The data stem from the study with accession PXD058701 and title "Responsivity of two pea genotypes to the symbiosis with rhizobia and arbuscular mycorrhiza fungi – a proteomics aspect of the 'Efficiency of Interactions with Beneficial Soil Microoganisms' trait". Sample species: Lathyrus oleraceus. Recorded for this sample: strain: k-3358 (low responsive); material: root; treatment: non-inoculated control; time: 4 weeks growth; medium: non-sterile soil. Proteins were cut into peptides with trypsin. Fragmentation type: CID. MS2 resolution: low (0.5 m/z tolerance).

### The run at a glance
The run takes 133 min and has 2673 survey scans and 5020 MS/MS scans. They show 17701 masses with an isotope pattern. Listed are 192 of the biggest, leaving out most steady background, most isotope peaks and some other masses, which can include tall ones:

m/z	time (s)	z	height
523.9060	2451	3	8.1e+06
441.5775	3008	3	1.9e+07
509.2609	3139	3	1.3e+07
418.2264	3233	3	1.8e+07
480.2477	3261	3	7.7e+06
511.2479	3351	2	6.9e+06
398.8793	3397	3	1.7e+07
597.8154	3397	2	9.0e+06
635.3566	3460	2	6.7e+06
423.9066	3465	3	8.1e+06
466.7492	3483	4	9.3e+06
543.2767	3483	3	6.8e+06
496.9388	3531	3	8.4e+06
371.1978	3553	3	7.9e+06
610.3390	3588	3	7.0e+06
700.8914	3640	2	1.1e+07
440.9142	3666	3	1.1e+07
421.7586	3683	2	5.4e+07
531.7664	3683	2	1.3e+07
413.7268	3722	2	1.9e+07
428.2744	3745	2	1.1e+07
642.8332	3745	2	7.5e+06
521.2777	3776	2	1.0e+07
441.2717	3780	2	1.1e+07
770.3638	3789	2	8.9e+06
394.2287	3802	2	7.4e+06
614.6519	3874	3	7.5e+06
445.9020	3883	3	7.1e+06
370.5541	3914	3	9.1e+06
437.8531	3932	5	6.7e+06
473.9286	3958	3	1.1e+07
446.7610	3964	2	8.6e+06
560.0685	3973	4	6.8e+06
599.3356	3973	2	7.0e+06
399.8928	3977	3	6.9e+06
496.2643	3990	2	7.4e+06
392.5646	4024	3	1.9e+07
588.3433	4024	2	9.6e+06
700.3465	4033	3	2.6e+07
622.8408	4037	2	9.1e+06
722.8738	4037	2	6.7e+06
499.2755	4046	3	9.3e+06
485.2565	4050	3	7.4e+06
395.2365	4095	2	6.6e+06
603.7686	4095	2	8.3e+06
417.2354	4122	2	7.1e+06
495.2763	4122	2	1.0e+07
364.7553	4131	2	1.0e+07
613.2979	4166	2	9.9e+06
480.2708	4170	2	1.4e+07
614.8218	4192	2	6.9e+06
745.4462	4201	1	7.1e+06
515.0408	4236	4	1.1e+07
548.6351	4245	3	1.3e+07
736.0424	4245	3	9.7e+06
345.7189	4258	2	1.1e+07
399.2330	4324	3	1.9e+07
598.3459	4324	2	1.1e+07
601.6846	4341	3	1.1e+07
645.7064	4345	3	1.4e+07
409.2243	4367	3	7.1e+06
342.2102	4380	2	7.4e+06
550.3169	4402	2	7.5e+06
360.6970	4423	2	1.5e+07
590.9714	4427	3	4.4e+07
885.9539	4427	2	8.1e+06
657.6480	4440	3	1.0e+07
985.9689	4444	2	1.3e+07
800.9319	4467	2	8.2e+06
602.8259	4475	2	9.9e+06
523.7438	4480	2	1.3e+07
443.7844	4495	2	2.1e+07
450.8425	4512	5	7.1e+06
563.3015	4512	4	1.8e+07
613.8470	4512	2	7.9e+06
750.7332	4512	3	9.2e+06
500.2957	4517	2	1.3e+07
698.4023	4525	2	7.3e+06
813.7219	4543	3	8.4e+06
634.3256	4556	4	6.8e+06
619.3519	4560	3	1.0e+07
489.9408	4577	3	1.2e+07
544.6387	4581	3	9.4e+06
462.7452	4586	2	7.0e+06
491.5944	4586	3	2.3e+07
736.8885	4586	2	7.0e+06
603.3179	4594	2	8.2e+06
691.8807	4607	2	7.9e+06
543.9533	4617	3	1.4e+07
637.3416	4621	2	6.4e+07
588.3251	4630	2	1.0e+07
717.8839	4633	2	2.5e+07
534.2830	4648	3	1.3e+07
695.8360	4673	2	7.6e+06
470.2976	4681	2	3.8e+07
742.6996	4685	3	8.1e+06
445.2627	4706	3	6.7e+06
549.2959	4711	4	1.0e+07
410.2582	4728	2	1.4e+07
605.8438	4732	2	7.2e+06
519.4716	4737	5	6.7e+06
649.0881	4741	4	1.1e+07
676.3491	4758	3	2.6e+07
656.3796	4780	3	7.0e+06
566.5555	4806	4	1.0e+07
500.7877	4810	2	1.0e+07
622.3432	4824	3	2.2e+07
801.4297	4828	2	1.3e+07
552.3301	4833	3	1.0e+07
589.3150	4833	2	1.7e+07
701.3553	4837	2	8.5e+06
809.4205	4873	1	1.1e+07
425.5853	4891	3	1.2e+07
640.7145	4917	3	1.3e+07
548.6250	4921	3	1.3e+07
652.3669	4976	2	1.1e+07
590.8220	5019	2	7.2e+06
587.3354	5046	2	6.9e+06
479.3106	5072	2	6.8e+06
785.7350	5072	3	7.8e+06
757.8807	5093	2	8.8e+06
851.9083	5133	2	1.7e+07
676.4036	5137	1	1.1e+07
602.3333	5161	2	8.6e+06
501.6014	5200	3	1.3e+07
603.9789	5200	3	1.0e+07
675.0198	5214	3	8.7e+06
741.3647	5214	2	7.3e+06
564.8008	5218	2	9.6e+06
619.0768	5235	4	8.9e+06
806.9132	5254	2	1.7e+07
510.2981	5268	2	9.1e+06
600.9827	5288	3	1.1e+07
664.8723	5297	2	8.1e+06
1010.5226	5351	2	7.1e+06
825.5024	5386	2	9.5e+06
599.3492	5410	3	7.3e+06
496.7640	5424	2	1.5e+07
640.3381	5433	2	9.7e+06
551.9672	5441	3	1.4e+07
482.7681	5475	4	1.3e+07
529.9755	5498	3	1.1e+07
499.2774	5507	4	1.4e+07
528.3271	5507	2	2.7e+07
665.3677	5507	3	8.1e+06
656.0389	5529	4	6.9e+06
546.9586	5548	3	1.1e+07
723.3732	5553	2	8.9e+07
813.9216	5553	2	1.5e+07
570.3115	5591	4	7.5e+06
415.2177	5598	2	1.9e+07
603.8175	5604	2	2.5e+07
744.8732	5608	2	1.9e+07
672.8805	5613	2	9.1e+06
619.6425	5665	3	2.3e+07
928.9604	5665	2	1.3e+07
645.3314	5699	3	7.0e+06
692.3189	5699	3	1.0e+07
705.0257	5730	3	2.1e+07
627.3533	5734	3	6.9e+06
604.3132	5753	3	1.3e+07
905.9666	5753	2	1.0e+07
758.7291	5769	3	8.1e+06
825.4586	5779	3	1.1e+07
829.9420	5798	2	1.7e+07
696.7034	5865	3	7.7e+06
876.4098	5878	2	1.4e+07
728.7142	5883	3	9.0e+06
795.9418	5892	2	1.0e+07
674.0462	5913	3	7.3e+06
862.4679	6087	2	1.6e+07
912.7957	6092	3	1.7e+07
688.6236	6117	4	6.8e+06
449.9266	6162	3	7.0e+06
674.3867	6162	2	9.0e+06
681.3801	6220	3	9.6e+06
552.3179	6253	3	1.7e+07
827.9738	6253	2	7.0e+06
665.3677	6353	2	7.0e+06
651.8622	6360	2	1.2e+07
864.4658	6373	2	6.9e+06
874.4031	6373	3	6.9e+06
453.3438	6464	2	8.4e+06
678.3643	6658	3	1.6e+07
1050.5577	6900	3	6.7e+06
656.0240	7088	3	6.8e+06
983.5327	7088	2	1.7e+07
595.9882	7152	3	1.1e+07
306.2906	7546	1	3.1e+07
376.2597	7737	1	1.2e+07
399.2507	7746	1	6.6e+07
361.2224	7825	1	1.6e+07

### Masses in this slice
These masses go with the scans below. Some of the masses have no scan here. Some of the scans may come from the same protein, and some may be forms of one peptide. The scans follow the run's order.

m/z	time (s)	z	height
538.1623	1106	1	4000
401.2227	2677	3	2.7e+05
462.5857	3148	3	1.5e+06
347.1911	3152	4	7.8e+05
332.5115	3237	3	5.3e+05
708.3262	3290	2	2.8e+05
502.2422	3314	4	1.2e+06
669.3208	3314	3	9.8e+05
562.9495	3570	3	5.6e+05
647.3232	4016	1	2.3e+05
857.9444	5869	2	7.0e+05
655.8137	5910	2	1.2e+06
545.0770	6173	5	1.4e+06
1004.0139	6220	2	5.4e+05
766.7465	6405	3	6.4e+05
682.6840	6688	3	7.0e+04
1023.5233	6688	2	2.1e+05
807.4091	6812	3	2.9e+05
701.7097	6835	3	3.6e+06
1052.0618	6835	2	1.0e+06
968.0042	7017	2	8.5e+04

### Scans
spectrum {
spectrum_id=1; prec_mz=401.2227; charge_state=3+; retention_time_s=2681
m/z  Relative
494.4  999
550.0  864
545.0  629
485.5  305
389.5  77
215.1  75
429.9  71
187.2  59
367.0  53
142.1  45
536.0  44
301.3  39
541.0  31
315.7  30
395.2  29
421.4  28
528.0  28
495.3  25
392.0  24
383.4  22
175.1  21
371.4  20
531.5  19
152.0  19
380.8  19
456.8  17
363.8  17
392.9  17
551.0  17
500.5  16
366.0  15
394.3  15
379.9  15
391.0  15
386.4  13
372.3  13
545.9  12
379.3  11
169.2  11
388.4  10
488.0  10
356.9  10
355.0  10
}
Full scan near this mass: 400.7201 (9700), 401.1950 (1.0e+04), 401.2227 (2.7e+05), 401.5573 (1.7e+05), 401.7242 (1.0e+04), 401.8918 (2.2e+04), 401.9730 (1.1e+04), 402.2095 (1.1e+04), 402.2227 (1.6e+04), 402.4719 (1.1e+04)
Fragment ions: 175.1 (y1 +R), 429.9 (y7^2), 494.4 (y8^2 +E), 545.0 (y9^2 +T), 215.1 (b2 +LT), 187.2 (a2)
Candidate peptides:
1) LTEQEANKLR 99%

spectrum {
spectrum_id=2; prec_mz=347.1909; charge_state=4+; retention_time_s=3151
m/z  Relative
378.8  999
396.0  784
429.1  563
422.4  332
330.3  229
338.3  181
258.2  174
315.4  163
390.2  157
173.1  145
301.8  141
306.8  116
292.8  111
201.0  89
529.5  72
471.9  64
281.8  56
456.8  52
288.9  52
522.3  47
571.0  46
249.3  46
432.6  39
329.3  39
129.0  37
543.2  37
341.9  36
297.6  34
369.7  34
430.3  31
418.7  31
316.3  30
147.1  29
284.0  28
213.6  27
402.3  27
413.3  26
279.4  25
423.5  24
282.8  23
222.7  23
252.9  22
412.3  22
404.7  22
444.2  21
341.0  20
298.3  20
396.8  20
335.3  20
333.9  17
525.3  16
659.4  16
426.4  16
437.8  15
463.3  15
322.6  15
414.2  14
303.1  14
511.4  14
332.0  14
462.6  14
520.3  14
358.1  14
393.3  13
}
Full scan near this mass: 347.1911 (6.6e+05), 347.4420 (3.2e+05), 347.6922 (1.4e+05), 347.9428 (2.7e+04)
Fragment ions: 147.1 (y1 +K), 522.3 (y4 +EFV), 330.3 (y5^2 +H), 378.8 (y6^2 +P), 422.4 (y7^2 +S), 396.0 (y10^3 +KDV), 429.1 (y11^3 +V), 201.0 (b2 +TV), 329.3 (b3 +K), 444.2 (b4 +D), 543.2 (b5 +V), 306.8 (b6-H2O^2), 173.1 (a2)
Candidate peptides:
1) TVKDVSPHEFVK 99%

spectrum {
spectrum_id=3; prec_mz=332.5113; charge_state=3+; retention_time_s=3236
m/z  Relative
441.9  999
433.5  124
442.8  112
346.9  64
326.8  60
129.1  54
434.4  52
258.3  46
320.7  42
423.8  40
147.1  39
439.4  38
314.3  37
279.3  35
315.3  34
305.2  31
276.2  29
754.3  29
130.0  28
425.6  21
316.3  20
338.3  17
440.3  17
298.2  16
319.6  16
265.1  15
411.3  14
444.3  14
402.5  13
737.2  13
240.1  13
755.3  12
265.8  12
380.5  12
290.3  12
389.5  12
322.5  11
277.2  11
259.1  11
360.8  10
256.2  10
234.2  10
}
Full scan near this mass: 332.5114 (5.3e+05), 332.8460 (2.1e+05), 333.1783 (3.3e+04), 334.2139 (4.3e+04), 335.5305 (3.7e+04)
Fragment ions: 147.1 (y1 +K), 276.2 (y2 +E), 439.4 (y3 +Y), 754.3 (y5 +EW), 441.9 (y6^2 +K), 279.3 (b4^2), 129.1 (y1-H2O), 258.3 (y2-H2O), 326.8 (precursor-H2O^3), 755.3 (y5+i)
Candidate peptides:
1) IKEWYEK 85%

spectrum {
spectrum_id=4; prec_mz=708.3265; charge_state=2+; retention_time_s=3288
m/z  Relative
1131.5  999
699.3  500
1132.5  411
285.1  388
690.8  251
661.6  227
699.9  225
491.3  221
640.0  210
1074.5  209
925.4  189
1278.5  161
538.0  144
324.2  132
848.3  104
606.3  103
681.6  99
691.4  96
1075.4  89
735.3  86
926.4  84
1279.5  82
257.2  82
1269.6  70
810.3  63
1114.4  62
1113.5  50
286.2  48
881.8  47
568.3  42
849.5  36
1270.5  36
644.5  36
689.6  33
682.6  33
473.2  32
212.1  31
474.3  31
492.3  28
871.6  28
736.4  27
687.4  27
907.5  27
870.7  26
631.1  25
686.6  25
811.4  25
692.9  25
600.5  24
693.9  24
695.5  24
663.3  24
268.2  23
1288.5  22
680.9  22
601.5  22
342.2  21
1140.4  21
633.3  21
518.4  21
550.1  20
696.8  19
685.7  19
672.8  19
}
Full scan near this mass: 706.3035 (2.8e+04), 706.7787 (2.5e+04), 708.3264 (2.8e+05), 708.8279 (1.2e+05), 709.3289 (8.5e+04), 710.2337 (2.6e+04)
Fragment ions: no ion series assigned
Candidate peptides: unidentified

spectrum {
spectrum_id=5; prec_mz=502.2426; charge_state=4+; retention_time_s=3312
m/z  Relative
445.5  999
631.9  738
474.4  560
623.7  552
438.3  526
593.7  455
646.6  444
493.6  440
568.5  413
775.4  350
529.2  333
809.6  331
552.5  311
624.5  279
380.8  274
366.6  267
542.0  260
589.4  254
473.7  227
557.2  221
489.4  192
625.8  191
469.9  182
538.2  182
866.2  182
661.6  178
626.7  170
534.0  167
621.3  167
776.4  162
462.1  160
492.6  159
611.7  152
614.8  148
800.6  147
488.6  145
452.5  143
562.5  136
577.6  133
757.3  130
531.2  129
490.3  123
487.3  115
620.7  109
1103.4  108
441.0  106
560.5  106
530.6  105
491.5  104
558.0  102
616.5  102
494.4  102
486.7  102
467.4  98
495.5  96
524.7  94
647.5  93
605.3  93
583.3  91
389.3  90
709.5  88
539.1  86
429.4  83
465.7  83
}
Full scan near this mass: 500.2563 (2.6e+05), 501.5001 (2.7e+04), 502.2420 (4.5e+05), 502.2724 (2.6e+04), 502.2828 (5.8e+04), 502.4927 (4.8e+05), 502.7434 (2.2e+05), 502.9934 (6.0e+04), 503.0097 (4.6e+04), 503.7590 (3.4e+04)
Fragment ions: 389.3 (y3 +LEK), 589.4 (y5 +SL), 775.4 (y7 +GE), 452.5 (y8^2 +K), 757.3 (y13^2), 593.7 (y15^3 +HQ), 631.9 (y16^3 +D), 380.8 (b6^2), 438.3 (b7^2 +D), 552.5 (b9^2 +EV), 616.5 (b10^2 +K), 709.5 (b12^2 +GE), 809.6 (b14^2 +SL), 866.2 (b15^2 +L), 605.3 (b5-H2O), 776.4 (y7+i)
Candidate peptides:
1) [+42.0106]-ADHQEHDEVKGESLLEK 99%

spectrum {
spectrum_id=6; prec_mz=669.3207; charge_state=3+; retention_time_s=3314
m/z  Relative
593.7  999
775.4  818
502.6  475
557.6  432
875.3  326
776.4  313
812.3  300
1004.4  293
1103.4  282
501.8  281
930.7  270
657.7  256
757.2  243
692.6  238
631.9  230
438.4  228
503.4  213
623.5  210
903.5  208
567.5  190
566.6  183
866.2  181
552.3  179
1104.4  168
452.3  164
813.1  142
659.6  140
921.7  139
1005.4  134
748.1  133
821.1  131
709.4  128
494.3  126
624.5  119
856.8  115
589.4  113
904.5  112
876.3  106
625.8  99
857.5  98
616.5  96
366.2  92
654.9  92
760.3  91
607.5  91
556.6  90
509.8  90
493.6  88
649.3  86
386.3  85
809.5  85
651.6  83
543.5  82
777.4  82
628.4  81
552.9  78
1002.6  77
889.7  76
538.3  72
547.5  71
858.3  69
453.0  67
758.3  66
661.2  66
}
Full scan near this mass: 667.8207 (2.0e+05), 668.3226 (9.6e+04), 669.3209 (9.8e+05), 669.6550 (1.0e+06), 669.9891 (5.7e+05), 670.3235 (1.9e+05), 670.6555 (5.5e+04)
The same neutral mass as scan 5, at another charge and at about the same time. The peaks in common include that scan's b10^2, b12^2, b14^2, b15^2, y5, y7, y8^2 and y15^3.
Fragment ions: 589.4 (y5), 775.4 (y7 +GE), 903.5 (y8 +K), 452.3 (y8^2), 1002.6 (y9 +V), 501.8 (y9^2), 566.6 (y10^2 +E), 692.6 (y12^2 +HD), 821.1 (y14^2 +QE), 889.7 (y15^2 +H), 593.7 (y15^3), 366.2 (b3 +[+42.0106]-ADH), 494.3 (b4 +Q), 760.3 (b6 +EH), 875.3 (b7 +D), 438.4 (b7^2), 1004.4 (b8 +E), 502.6 (b8^2), 1103.4 (b9 +V), 552.3 (b9^2), 616.5 (b10^2 +K), 709.4 (b12^2 +GE), 809.5 (b14^2 +SL), 866.2 (b15^2 +L), 930.7 (b16^2 +E), 557.6 (y10-H2O^2), 776.4 (y7+i), 876.3 (b7+i), 904.5 (y8+i), 1005.4 (b8+i), 1104.4 (b9+i)
Candidate peptides:
1) [+42.0106]-ADHQEHDEVKGESLLEK 99%

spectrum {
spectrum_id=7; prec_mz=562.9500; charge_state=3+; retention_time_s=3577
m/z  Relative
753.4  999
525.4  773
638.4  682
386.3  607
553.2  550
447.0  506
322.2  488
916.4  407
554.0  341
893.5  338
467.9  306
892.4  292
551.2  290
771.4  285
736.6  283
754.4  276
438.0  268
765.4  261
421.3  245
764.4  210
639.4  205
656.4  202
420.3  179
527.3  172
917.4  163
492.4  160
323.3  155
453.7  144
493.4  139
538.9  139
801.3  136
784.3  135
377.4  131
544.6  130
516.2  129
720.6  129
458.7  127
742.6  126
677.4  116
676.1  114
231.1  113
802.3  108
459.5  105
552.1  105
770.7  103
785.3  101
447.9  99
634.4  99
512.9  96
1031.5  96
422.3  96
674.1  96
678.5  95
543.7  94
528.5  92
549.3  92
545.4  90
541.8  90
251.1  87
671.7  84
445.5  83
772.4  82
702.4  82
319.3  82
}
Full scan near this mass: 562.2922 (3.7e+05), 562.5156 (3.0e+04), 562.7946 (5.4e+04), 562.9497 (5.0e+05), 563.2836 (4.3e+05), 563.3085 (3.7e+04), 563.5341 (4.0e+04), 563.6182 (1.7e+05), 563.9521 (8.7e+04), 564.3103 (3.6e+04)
Fragment ions: 319.3 (y3 +ATK), 420.3 (y4 +T), 638.4 (y6 +AF), 753.4 (y7 +D), 377.4 (y7^2), 916.4 (y8 +Y), 1031.5 (y9 +D), 527.3 (b4), 656.4 (b5 +E), 771.4 (b6 +D), 386.3 (b6^2), 467.9 (b7^2 +Y), 525.4 (b8^2 +D), 634.4 (b10^2 +AF), 720.6 (b12^2 +TA), 231.1 (y2-NH3), 549.3 (y5-H2O), 458.7 (y8^2 or b7-H2O^2), 516.2 (y9^2 or b8-H2O^2), 639.4 (y6+i), 772.4 (b6+i), 917.4 (y8+i)
Candidate peptides:
1) RKLEEDYDAFTATK 99%

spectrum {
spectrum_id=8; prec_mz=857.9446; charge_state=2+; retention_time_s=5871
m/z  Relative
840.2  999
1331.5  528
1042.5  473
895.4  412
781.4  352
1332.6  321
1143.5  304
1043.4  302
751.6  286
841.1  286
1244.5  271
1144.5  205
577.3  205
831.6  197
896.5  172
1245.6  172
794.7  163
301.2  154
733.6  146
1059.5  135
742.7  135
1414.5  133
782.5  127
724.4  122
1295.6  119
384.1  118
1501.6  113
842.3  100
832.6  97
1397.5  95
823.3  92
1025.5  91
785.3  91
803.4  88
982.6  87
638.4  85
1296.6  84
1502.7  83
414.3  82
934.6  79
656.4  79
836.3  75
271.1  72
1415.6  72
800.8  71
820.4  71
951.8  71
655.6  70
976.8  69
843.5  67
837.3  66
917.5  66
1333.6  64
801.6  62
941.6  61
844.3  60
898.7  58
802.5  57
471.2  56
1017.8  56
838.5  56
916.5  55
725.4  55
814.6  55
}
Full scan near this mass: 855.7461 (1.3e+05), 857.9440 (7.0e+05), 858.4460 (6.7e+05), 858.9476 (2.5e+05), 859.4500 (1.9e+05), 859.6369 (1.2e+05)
Fragment ions: 301.2 (y3 +GPK), 414.3 (y4 +L), 577.3 (y5 +Y), 724.4 (y6 +F), 781.4 (y7 +G), 895.4 (y8 +N), 1042.5 (y9 +F), 1143.5 (y10 +T), 1244.5 (y11 +T), 1331.5 (y12 +S), 1501.6 (y14 +GL), 751.6 (y14^2), 800.8 (y15^2 +V), 271.1 (b3 +NVG), 384.1 (b4 +L), 471.2 (b5 +S), 820.4 (b8 +TTF), 934.6 (b9 +N), 1414.5 (b13), 1025.5 (y9-NH3), 656.4 (b7-NH3), 803.4 (b8-NH3), 916.5 (b9-H2O), 917.5 (b9-NH3), 1397.5 (b13-NH3), 725.4 (y6+i), 782.5 (y7+i), 896.5 (y8+i), 1043.4 (y9+i), 1144.5 (y10+i), 1245.6 (y11+i), 1332.6 (y12+i), 1415.6 (b13+i), 1502.7 (y14+i)
Candidate peptides:
1) NVGLSTTFNGFYLGPK 99%

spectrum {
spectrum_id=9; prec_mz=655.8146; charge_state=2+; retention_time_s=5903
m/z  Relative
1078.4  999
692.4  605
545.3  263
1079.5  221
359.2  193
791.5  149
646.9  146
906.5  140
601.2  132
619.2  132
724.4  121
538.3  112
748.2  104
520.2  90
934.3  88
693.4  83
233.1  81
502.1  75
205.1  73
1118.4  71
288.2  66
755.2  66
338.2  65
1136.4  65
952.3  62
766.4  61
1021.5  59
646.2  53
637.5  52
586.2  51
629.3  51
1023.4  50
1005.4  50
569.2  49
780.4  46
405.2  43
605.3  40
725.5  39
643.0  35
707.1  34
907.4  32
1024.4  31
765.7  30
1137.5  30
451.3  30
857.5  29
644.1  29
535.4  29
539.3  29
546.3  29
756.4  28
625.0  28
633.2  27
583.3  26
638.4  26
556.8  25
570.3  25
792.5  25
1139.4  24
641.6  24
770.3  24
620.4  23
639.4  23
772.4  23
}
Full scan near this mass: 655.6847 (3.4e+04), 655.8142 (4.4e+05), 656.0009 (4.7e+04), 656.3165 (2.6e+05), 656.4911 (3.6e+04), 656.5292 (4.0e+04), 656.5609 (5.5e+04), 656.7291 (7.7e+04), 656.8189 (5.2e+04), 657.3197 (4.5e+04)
Fragment ions: 288.2 (y2 +IR), 359.2 (y3 +A), 545.3 (y4 +W), 692.4 (y5 +F), 791.5 (y6 +V), 906.5 (y7 +D), 1021.5 (y8 +D), 1078.4 (y9 +G), 605.3 (y10^2 +M), 233.1 (b2 +TM), 405.2 (b4 +GD), 520.2 (b5 +D), 619.2 (b6 +V), 766.4 (b7 +F), 952.3 (b8 +W), 1023.4 (b9 +A), 502.1 (b5-H2O), 601.2 (b6-H2O), 748.2 (b7-H2O), 934.3 (b8-H2O), 1005.4 (b9-H2O), 1118.4 (b10-H2O), 205.1 (a2), 646.9 (precursor-H2O^2), 546.3 (y4+i), 620.4 (b6+i), 693.4 (y5+i), 792.5 (y6+i), 907.4 (y7+i), 1024.4 (b9+i), 1079.5 (y9+i)
Candidate peptides:
1) TMGDDVFWAIR 99%

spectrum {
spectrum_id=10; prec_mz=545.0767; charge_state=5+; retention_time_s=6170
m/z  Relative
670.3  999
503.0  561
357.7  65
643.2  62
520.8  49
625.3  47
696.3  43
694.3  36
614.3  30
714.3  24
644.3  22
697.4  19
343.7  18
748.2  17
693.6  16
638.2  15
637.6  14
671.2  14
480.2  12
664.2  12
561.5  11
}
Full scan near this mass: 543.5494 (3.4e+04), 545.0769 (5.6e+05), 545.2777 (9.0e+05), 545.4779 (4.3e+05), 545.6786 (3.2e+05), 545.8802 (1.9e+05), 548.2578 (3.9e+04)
Fragment ions: no ion series assigned
Candidate peptides: no reliable match

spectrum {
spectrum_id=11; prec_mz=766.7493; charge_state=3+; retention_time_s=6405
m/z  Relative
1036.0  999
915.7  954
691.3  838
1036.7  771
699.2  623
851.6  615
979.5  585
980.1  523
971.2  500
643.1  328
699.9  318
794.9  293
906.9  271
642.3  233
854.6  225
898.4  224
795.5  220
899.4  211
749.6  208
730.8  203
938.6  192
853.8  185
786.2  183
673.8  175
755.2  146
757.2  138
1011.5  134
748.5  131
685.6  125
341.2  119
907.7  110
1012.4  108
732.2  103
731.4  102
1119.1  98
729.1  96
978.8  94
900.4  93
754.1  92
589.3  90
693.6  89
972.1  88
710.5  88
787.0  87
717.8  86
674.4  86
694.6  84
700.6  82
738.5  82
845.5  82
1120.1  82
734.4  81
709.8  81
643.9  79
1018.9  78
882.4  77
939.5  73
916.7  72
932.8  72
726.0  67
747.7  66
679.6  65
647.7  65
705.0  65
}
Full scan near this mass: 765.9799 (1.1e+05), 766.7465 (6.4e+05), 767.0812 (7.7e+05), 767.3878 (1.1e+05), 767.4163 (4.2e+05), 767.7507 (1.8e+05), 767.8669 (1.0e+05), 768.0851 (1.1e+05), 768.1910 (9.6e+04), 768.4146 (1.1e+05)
Fragment ions: 673.8 (y12^2), 730.8 (y13^2 +N), 794.9 (y14^2 +Q), 851.6 (y15^2 +L), 915.7 (y16^2 +Q), 979.5 (y17^2 +Q), 1036.0 (y18^2 +L), 691.3 (y18^3), 341.2 (b3 +NIL), 710.5 (b6 +QQL), 932.8 (b16-H2O^2)
Candidate peptides:
1) NILQQLQNMNLIELDTKGGR 90%

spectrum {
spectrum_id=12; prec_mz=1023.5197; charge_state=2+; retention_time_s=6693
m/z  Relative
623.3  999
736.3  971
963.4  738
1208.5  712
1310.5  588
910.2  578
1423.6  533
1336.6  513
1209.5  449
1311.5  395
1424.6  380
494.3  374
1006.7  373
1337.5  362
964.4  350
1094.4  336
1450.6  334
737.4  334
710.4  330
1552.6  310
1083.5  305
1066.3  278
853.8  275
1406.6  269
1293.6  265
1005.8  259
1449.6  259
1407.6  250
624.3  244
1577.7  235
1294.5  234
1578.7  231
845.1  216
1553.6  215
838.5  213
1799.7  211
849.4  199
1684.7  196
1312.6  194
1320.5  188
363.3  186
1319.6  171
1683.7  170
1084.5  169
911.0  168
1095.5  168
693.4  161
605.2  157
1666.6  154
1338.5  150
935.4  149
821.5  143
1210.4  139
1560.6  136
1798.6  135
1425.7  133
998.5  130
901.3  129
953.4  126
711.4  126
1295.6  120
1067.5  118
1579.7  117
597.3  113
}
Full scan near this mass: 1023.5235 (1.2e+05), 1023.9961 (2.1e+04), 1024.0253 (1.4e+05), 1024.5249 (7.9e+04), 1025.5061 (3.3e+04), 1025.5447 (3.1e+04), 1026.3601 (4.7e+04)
Fragment ions: 363.3 (y3 +DTK), 494.3 (y4 +M), 623.3 (y5 +E), 736.3 (y6 +I), 849.4 (y7 +I), 963.4 (y8 +N), 1094.4 (y9 +M), 1208.5 (y10 +N), 1336.6 (y11 +Q), 1449.6 (y12 +L), 1577.7 (y13 +Q), 910.2 (y15^2 +LQ), 597.3 (b5), 710.4 (b6 +L), 838.5 (b7 +Q), 1083.5 (b9 +NM), 1310.5 (b11 +NI), 1423.6 (b12 +I), 1552.6 (b13 +E), 1683.7 (b14 +M), 1798.6 (b15 +D), 1319.6 (y11-NH3), 1560.6 (y13-NH3), 693.4 (b6-NH3), 821.5 (b7-NH3), 935.4 (b8-NH3), 1066.3 (b9-NH3), 1293.6 (b11-NH3), 1406.6 (b12-NH3), 605.2 (y5-H2O or y10^2), 624.3 (y5+i), 711.4 (b6+i), 737.4 (y6+i), 964.4 (y8+i), 1067.5 (b9-NH3+i), 1084.5 (b9+i), 1095.5 (y9+i), 1209.5 (y10+i), 1294.5 (b11-NH3+i), 1311.5 (b11+i), 1337.5 (y11+i), 1407.6 (b12-NH3+i), 1424.6 (b12+i), 1553.6 (b13+i), 1578.7 (y13+i), 1684.7 (b14+i)
Candidate peptides:
1) NILQQLQNMNIIEMDTK 99%

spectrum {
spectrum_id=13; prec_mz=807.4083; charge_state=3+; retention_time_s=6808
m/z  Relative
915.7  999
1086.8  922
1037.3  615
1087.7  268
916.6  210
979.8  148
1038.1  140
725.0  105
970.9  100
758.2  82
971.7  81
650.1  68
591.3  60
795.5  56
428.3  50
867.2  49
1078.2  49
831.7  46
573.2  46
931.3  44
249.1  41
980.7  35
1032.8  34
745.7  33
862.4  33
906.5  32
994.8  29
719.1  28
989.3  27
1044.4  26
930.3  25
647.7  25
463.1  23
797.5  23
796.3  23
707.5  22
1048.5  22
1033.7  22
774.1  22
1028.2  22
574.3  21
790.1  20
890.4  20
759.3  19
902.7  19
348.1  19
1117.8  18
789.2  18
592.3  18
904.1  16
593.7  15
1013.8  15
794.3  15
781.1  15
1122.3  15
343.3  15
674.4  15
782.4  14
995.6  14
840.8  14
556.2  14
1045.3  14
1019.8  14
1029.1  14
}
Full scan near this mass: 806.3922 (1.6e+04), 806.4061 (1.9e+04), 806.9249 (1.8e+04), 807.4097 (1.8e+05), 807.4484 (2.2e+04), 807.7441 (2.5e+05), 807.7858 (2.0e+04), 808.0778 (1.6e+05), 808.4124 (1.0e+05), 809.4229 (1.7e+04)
Fragment ions: 428.3 (y4), 862.4 (y8), 1048.5 (y9 +W), 650.1 (y11^2 +LH), 707.5 (y12^2 +D), 758.2 (y13^2 +T), 831.7 (y14^2 +F), 867.2 (y15^2 +A), 915.7 (y16^2 +P), 979.8 (y17^2 +Q), 1037.3 (y18^2 +D), 1086.8 (y19^2 +V), 725.0 (y19^3), 249.1 (b2 +TF), 463.1 (b4 +VD), 591.3 (b5 +Q), 906.5 (b8 +PAF), 573.2 (b5-H2O), 970.9 (y17-H2O^2 or y17-NH3^2), 592.3 (b5+i)
Candidate peptides:
1) TFVDQPAFTDLHWGMFVPAIK 99%

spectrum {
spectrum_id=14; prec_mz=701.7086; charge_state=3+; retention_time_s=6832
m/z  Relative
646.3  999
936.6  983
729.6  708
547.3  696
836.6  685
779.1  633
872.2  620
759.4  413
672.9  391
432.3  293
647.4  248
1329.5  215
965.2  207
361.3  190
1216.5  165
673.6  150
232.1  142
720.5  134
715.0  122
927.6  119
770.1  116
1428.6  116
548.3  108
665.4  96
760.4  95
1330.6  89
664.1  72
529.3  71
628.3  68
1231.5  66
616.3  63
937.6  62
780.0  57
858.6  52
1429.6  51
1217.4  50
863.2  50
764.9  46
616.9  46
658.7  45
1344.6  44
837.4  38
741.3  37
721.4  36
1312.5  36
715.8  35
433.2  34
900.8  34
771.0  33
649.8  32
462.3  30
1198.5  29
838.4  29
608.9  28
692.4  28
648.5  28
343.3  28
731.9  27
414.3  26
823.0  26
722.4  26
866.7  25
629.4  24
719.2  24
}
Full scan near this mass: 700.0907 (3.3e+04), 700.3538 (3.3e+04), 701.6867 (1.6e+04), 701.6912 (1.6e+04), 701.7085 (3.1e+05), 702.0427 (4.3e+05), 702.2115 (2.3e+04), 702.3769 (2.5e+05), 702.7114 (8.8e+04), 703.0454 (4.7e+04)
Fragment ions: 232.1 (y2 +GR), 361.3 (y3 +E), 432.3 (y4 +A), 547.3 (y5 +D), 646.3 (y6 +V), 759.4 (y7 +L), 462.3 (b4), 1231.5 (b12), 616.3 (b12^2), 1344.6 (b13 +L), 672.9 (b13^2), 729.6 (b14^2 +L), 779.1 (b15^2 +V), 836.6 (b16^2 +D), 872.2 (b17^2 +A), 936.6 (b18^2 +E), 965.2 (b19^2 +G), 414.3 (y4-H2O), 529.3 (y5-H2O), 628.3 (y6-H2O), 720.5 (b14-H2O^2), 770.1 (b15-H2O^2), 927.6 (b18-H2O^2), 433.2 (y4+i), 548.3 (y5+i), 647.4 (y6+i), 760.4 (y7+i)
Candidate peptides:
1) KYGLAADNVLDALLVDAEGR 99%

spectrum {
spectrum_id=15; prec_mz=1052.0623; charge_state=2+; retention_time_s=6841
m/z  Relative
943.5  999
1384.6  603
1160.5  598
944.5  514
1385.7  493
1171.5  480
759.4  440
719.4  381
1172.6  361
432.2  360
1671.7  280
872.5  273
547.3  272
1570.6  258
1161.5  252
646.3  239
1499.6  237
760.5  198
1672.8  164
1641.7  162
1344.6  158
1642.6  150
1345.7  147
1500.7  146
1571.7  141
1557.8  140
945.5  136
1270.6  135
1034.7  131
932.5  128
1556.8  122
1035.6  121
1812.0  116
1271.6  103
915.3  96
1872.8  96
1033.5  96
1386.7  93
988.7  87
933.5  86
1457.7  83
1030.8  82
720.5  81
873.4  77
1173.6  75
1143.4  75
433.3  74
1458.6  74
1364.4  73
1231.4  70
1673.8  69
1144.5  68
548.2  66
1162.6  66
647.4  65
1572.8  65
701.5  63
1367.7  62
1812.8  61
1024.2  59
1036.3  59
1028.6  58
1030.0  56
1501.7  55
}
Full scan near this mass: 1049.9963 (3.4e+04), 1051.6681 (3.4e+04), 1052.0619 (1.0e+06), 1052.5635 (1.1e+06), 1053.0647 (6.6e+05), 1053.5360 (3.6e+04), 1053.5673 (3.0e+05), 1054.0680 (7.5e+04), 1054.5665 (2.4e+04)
Same neutral mass as scan 14, at another charge and at about the same time. Shared peaks include scan 14's b12, b13, y4, y5, y6 and y7.
Fragment ions: 432.2 (y4), 547.3 (y5 +D), 646.3 (y6 +V), 759.4 (y7 +L), 872.5 (y8 +L), 943.5 (y9 +A), 1171.5 (y11 +LD), 1270.6 (y12 +V), 1384.6 (y13 +N), 1499.6 (y14 +D), 1570.6 (y15 +A), 1641.7 (y16 +A), 1812.0 (y18 +GL), 719.4 (b7), 932.5 (b9 +NV), 1160.5 (b11 +LD), 1231.4 (b12 +A), 1344.6 (b13 +L), 1457.7 (b14 +L), 1556.8 (b15 +V), 1671.7 (b16 +D), 1367.7 (y13-NH3), 701.5 (b7-H2O), 915.3 (b9-NH3), 1028.6 (b10-NH3), 1143.4 (b11-NH3), 433.3 (y4+i), 548.2 (y5+i), 647.4 (y6+i), 720.5 (b7+i), 760.5 (y7+i), 873.4 (y8+i), 933.5 (b9+i), 944.5 (y9+i), 1144.5 (b11-NH3+i), 1161.5 (b11+i), 1172.6 (y11+i), 1271.6 (y12+i), 1345.7 (b13+i), 1385.7 (y13+i), 1458.6 (b14+i), 1500.7 (y14+i), 1557.8 (b15+i), 1571.7 (y15+i), 1642.6 (y16+i), 1672.8 (b16+i)
Candidate peptides:
1) KYGLAADNVLDALLVDAEGR 99%

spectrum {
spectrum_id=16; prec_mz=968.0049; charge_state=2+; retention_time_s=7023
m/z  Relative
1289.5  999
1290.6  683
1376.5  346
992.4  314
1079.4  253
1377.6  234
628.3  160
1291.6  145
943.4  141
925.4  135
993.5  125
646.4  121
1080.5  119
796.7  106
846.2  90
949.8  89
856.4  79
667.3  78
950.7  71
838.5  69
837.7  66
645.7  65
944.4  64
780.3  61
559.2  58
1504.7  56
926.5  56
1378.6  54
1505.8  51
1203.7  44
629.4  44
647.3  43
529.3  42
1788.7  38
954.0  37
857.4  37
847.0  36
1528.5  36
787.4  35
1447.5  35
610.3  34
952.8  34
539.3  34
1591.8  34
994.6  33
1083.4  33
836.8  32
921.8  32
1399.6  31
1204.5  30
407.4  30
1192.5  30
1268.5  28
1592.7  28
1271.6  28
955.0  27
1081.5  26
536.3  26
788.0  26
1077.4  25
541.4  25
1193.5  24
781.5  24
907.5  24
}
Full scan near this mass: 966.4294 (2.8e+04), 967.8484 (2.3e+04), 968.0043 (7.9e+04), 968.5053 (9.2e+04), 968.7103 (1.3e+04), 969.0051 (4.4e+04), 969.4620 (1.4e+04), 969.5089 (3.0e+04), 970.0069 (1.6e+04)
Fragment ions: 536.3 (y4), 667.3 (y5 +M), 780.3 (y6 +I), 992.4 (y8 +PD), 1079.4 (y9 +S), 1192.5 (y10 +L), 1289.5 (y11 +P), 1376.5 (y12 +S), 1504.7 (y14 +GA), 1591.8 (y15 +S), 796.7 (y15^2), 846.2 (y16^2 +V), 559.2 (b6), 646.4 (b7 +S), 856.4 (b9 +PL), 943.4 (b10 +S), 1268.5 (b13 +PDI), 1399.6 (b14 +M), 1788.7 (b17 +EFL), 1271.6 (y11-H2O), 628.3 (b7-H2O), 925.4 (b10-H2O), 629.4 (b7-H2O+i), 647.3 (b7+i), 781.5 (y6+i), 857.4 (b9+i), 926.5 (b10-H2O+i), 944.4 (b10+i), 993.5 (y8+i), 1080.5 (y9+i), 1193.5 (y10+i), 1290.6 (y11+i), 1377.6 (y12+i), 1505.8 (y14+i), 1592.7 (y15+i)
Candidate peptides:
1) LMVSGASPLSPDIMEFLK 99%

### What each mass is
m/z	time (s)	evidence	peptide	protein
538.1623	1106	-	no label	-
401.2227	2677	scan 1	LTEQEANKLR	Acyl-coenzyme A oxidase (A0A9D5BAB3)
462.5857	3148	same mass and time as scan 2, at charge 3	TVKDVSPHEFVK	Protein component of the small (40S) ribosomal subunit (A0A9D5ATF0)
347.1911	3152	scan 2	TVKDVSPHEFVK	Protein component of the small (40S) ribosomal subunit (A0A9D5ATF0)
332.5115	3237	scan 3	IKEWYEK	KRT10 of Homo sapiens (or a close relative), a contaminant
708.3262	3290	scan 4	no label	-
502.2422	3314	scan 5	[+42.0106]-ADHQEHDEVKGESLLEK	Reticulon-like protein (A0A9D4VHQ6)
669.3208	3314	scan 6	[+42.0106]-ADHQEHDEVKGESLLEK	Reticulon-like protein (A0A9D4VHQ6)
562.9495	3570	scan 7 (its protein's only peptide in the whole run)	RKLEEDYDAFTATK	Universal stress protein phos34 (A0A9D5ASI6) (rests on one peptide)
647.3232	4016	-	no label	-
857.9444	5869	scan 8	NVGLSTTFNGFYLGPK	FAD-binding PCMH-type domain-containing protein (A0A9D4W9T6)
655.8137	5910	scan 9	TMGDDVFWAIR	FAD-binding PCMH-type domain-containing protein (A0A9D4W9T6)
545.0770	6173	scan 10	no label	-
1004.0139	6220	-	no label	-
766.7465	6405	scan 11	NILQQLQNMNLIELDTKGGR	Protein component of the small (40S) ribosomal subunit (A0A9D5ATF0)
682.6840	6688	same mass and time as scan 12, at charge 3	NILQQLQNMNIIEMDTK	a variant or close relative of Protein component of the small (40S) ribosomal subunit (A0A9D5ATF0)
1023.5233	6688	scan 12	NILQQLQNMNIIEMDTK	a variant or close relative of Protein component of the small (40S) ribosomal subunit (A0A9D5ATF0)
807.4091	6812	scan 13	TFVDQPAFTDLHWGMFVPAIK	Acyl-coenzyme A oxidase (A0A9D5BAB3)
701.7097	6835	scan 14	KYGLAADNVLDALLVDAEGR	FAD-binding PCMH-type domain-containing protein (A0A9D4W9T6)
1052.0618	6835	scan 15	KYGLAADNVLDALLVDAEGR	FAD-binding PCMH-type domain-containing protein (A0A9D4W9T6)
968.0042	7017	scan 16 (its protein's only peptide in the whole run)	LMVSGASPLSPDIMEFLK	Long-chain-fatty-acid--CoA ligase (A0A9D5A7Q7) (rests on one peptide)

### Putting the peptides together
- Scans 1 and 13: 2 peptides of Acyl-coenzyme A oxidase (KIW84_025163, A0A9D5BAB3). These scans cover residues 81-111 of its 664 residues.
- Scans 2, 11 and 12: 3 peptides of Protein component of the small (40S) ribosomal subunit (KIW84_044808, A0A9D5ATF0) or of its close relatives.
- Scans 8, 9, 14 and 15: 3 peptides of FAD-binding PCMH-type domain-containing protein (KIW84_063536, A0A9D4W9T6). These scans cover residues 199-218, 224-234 and 306-321 of its 551 residues.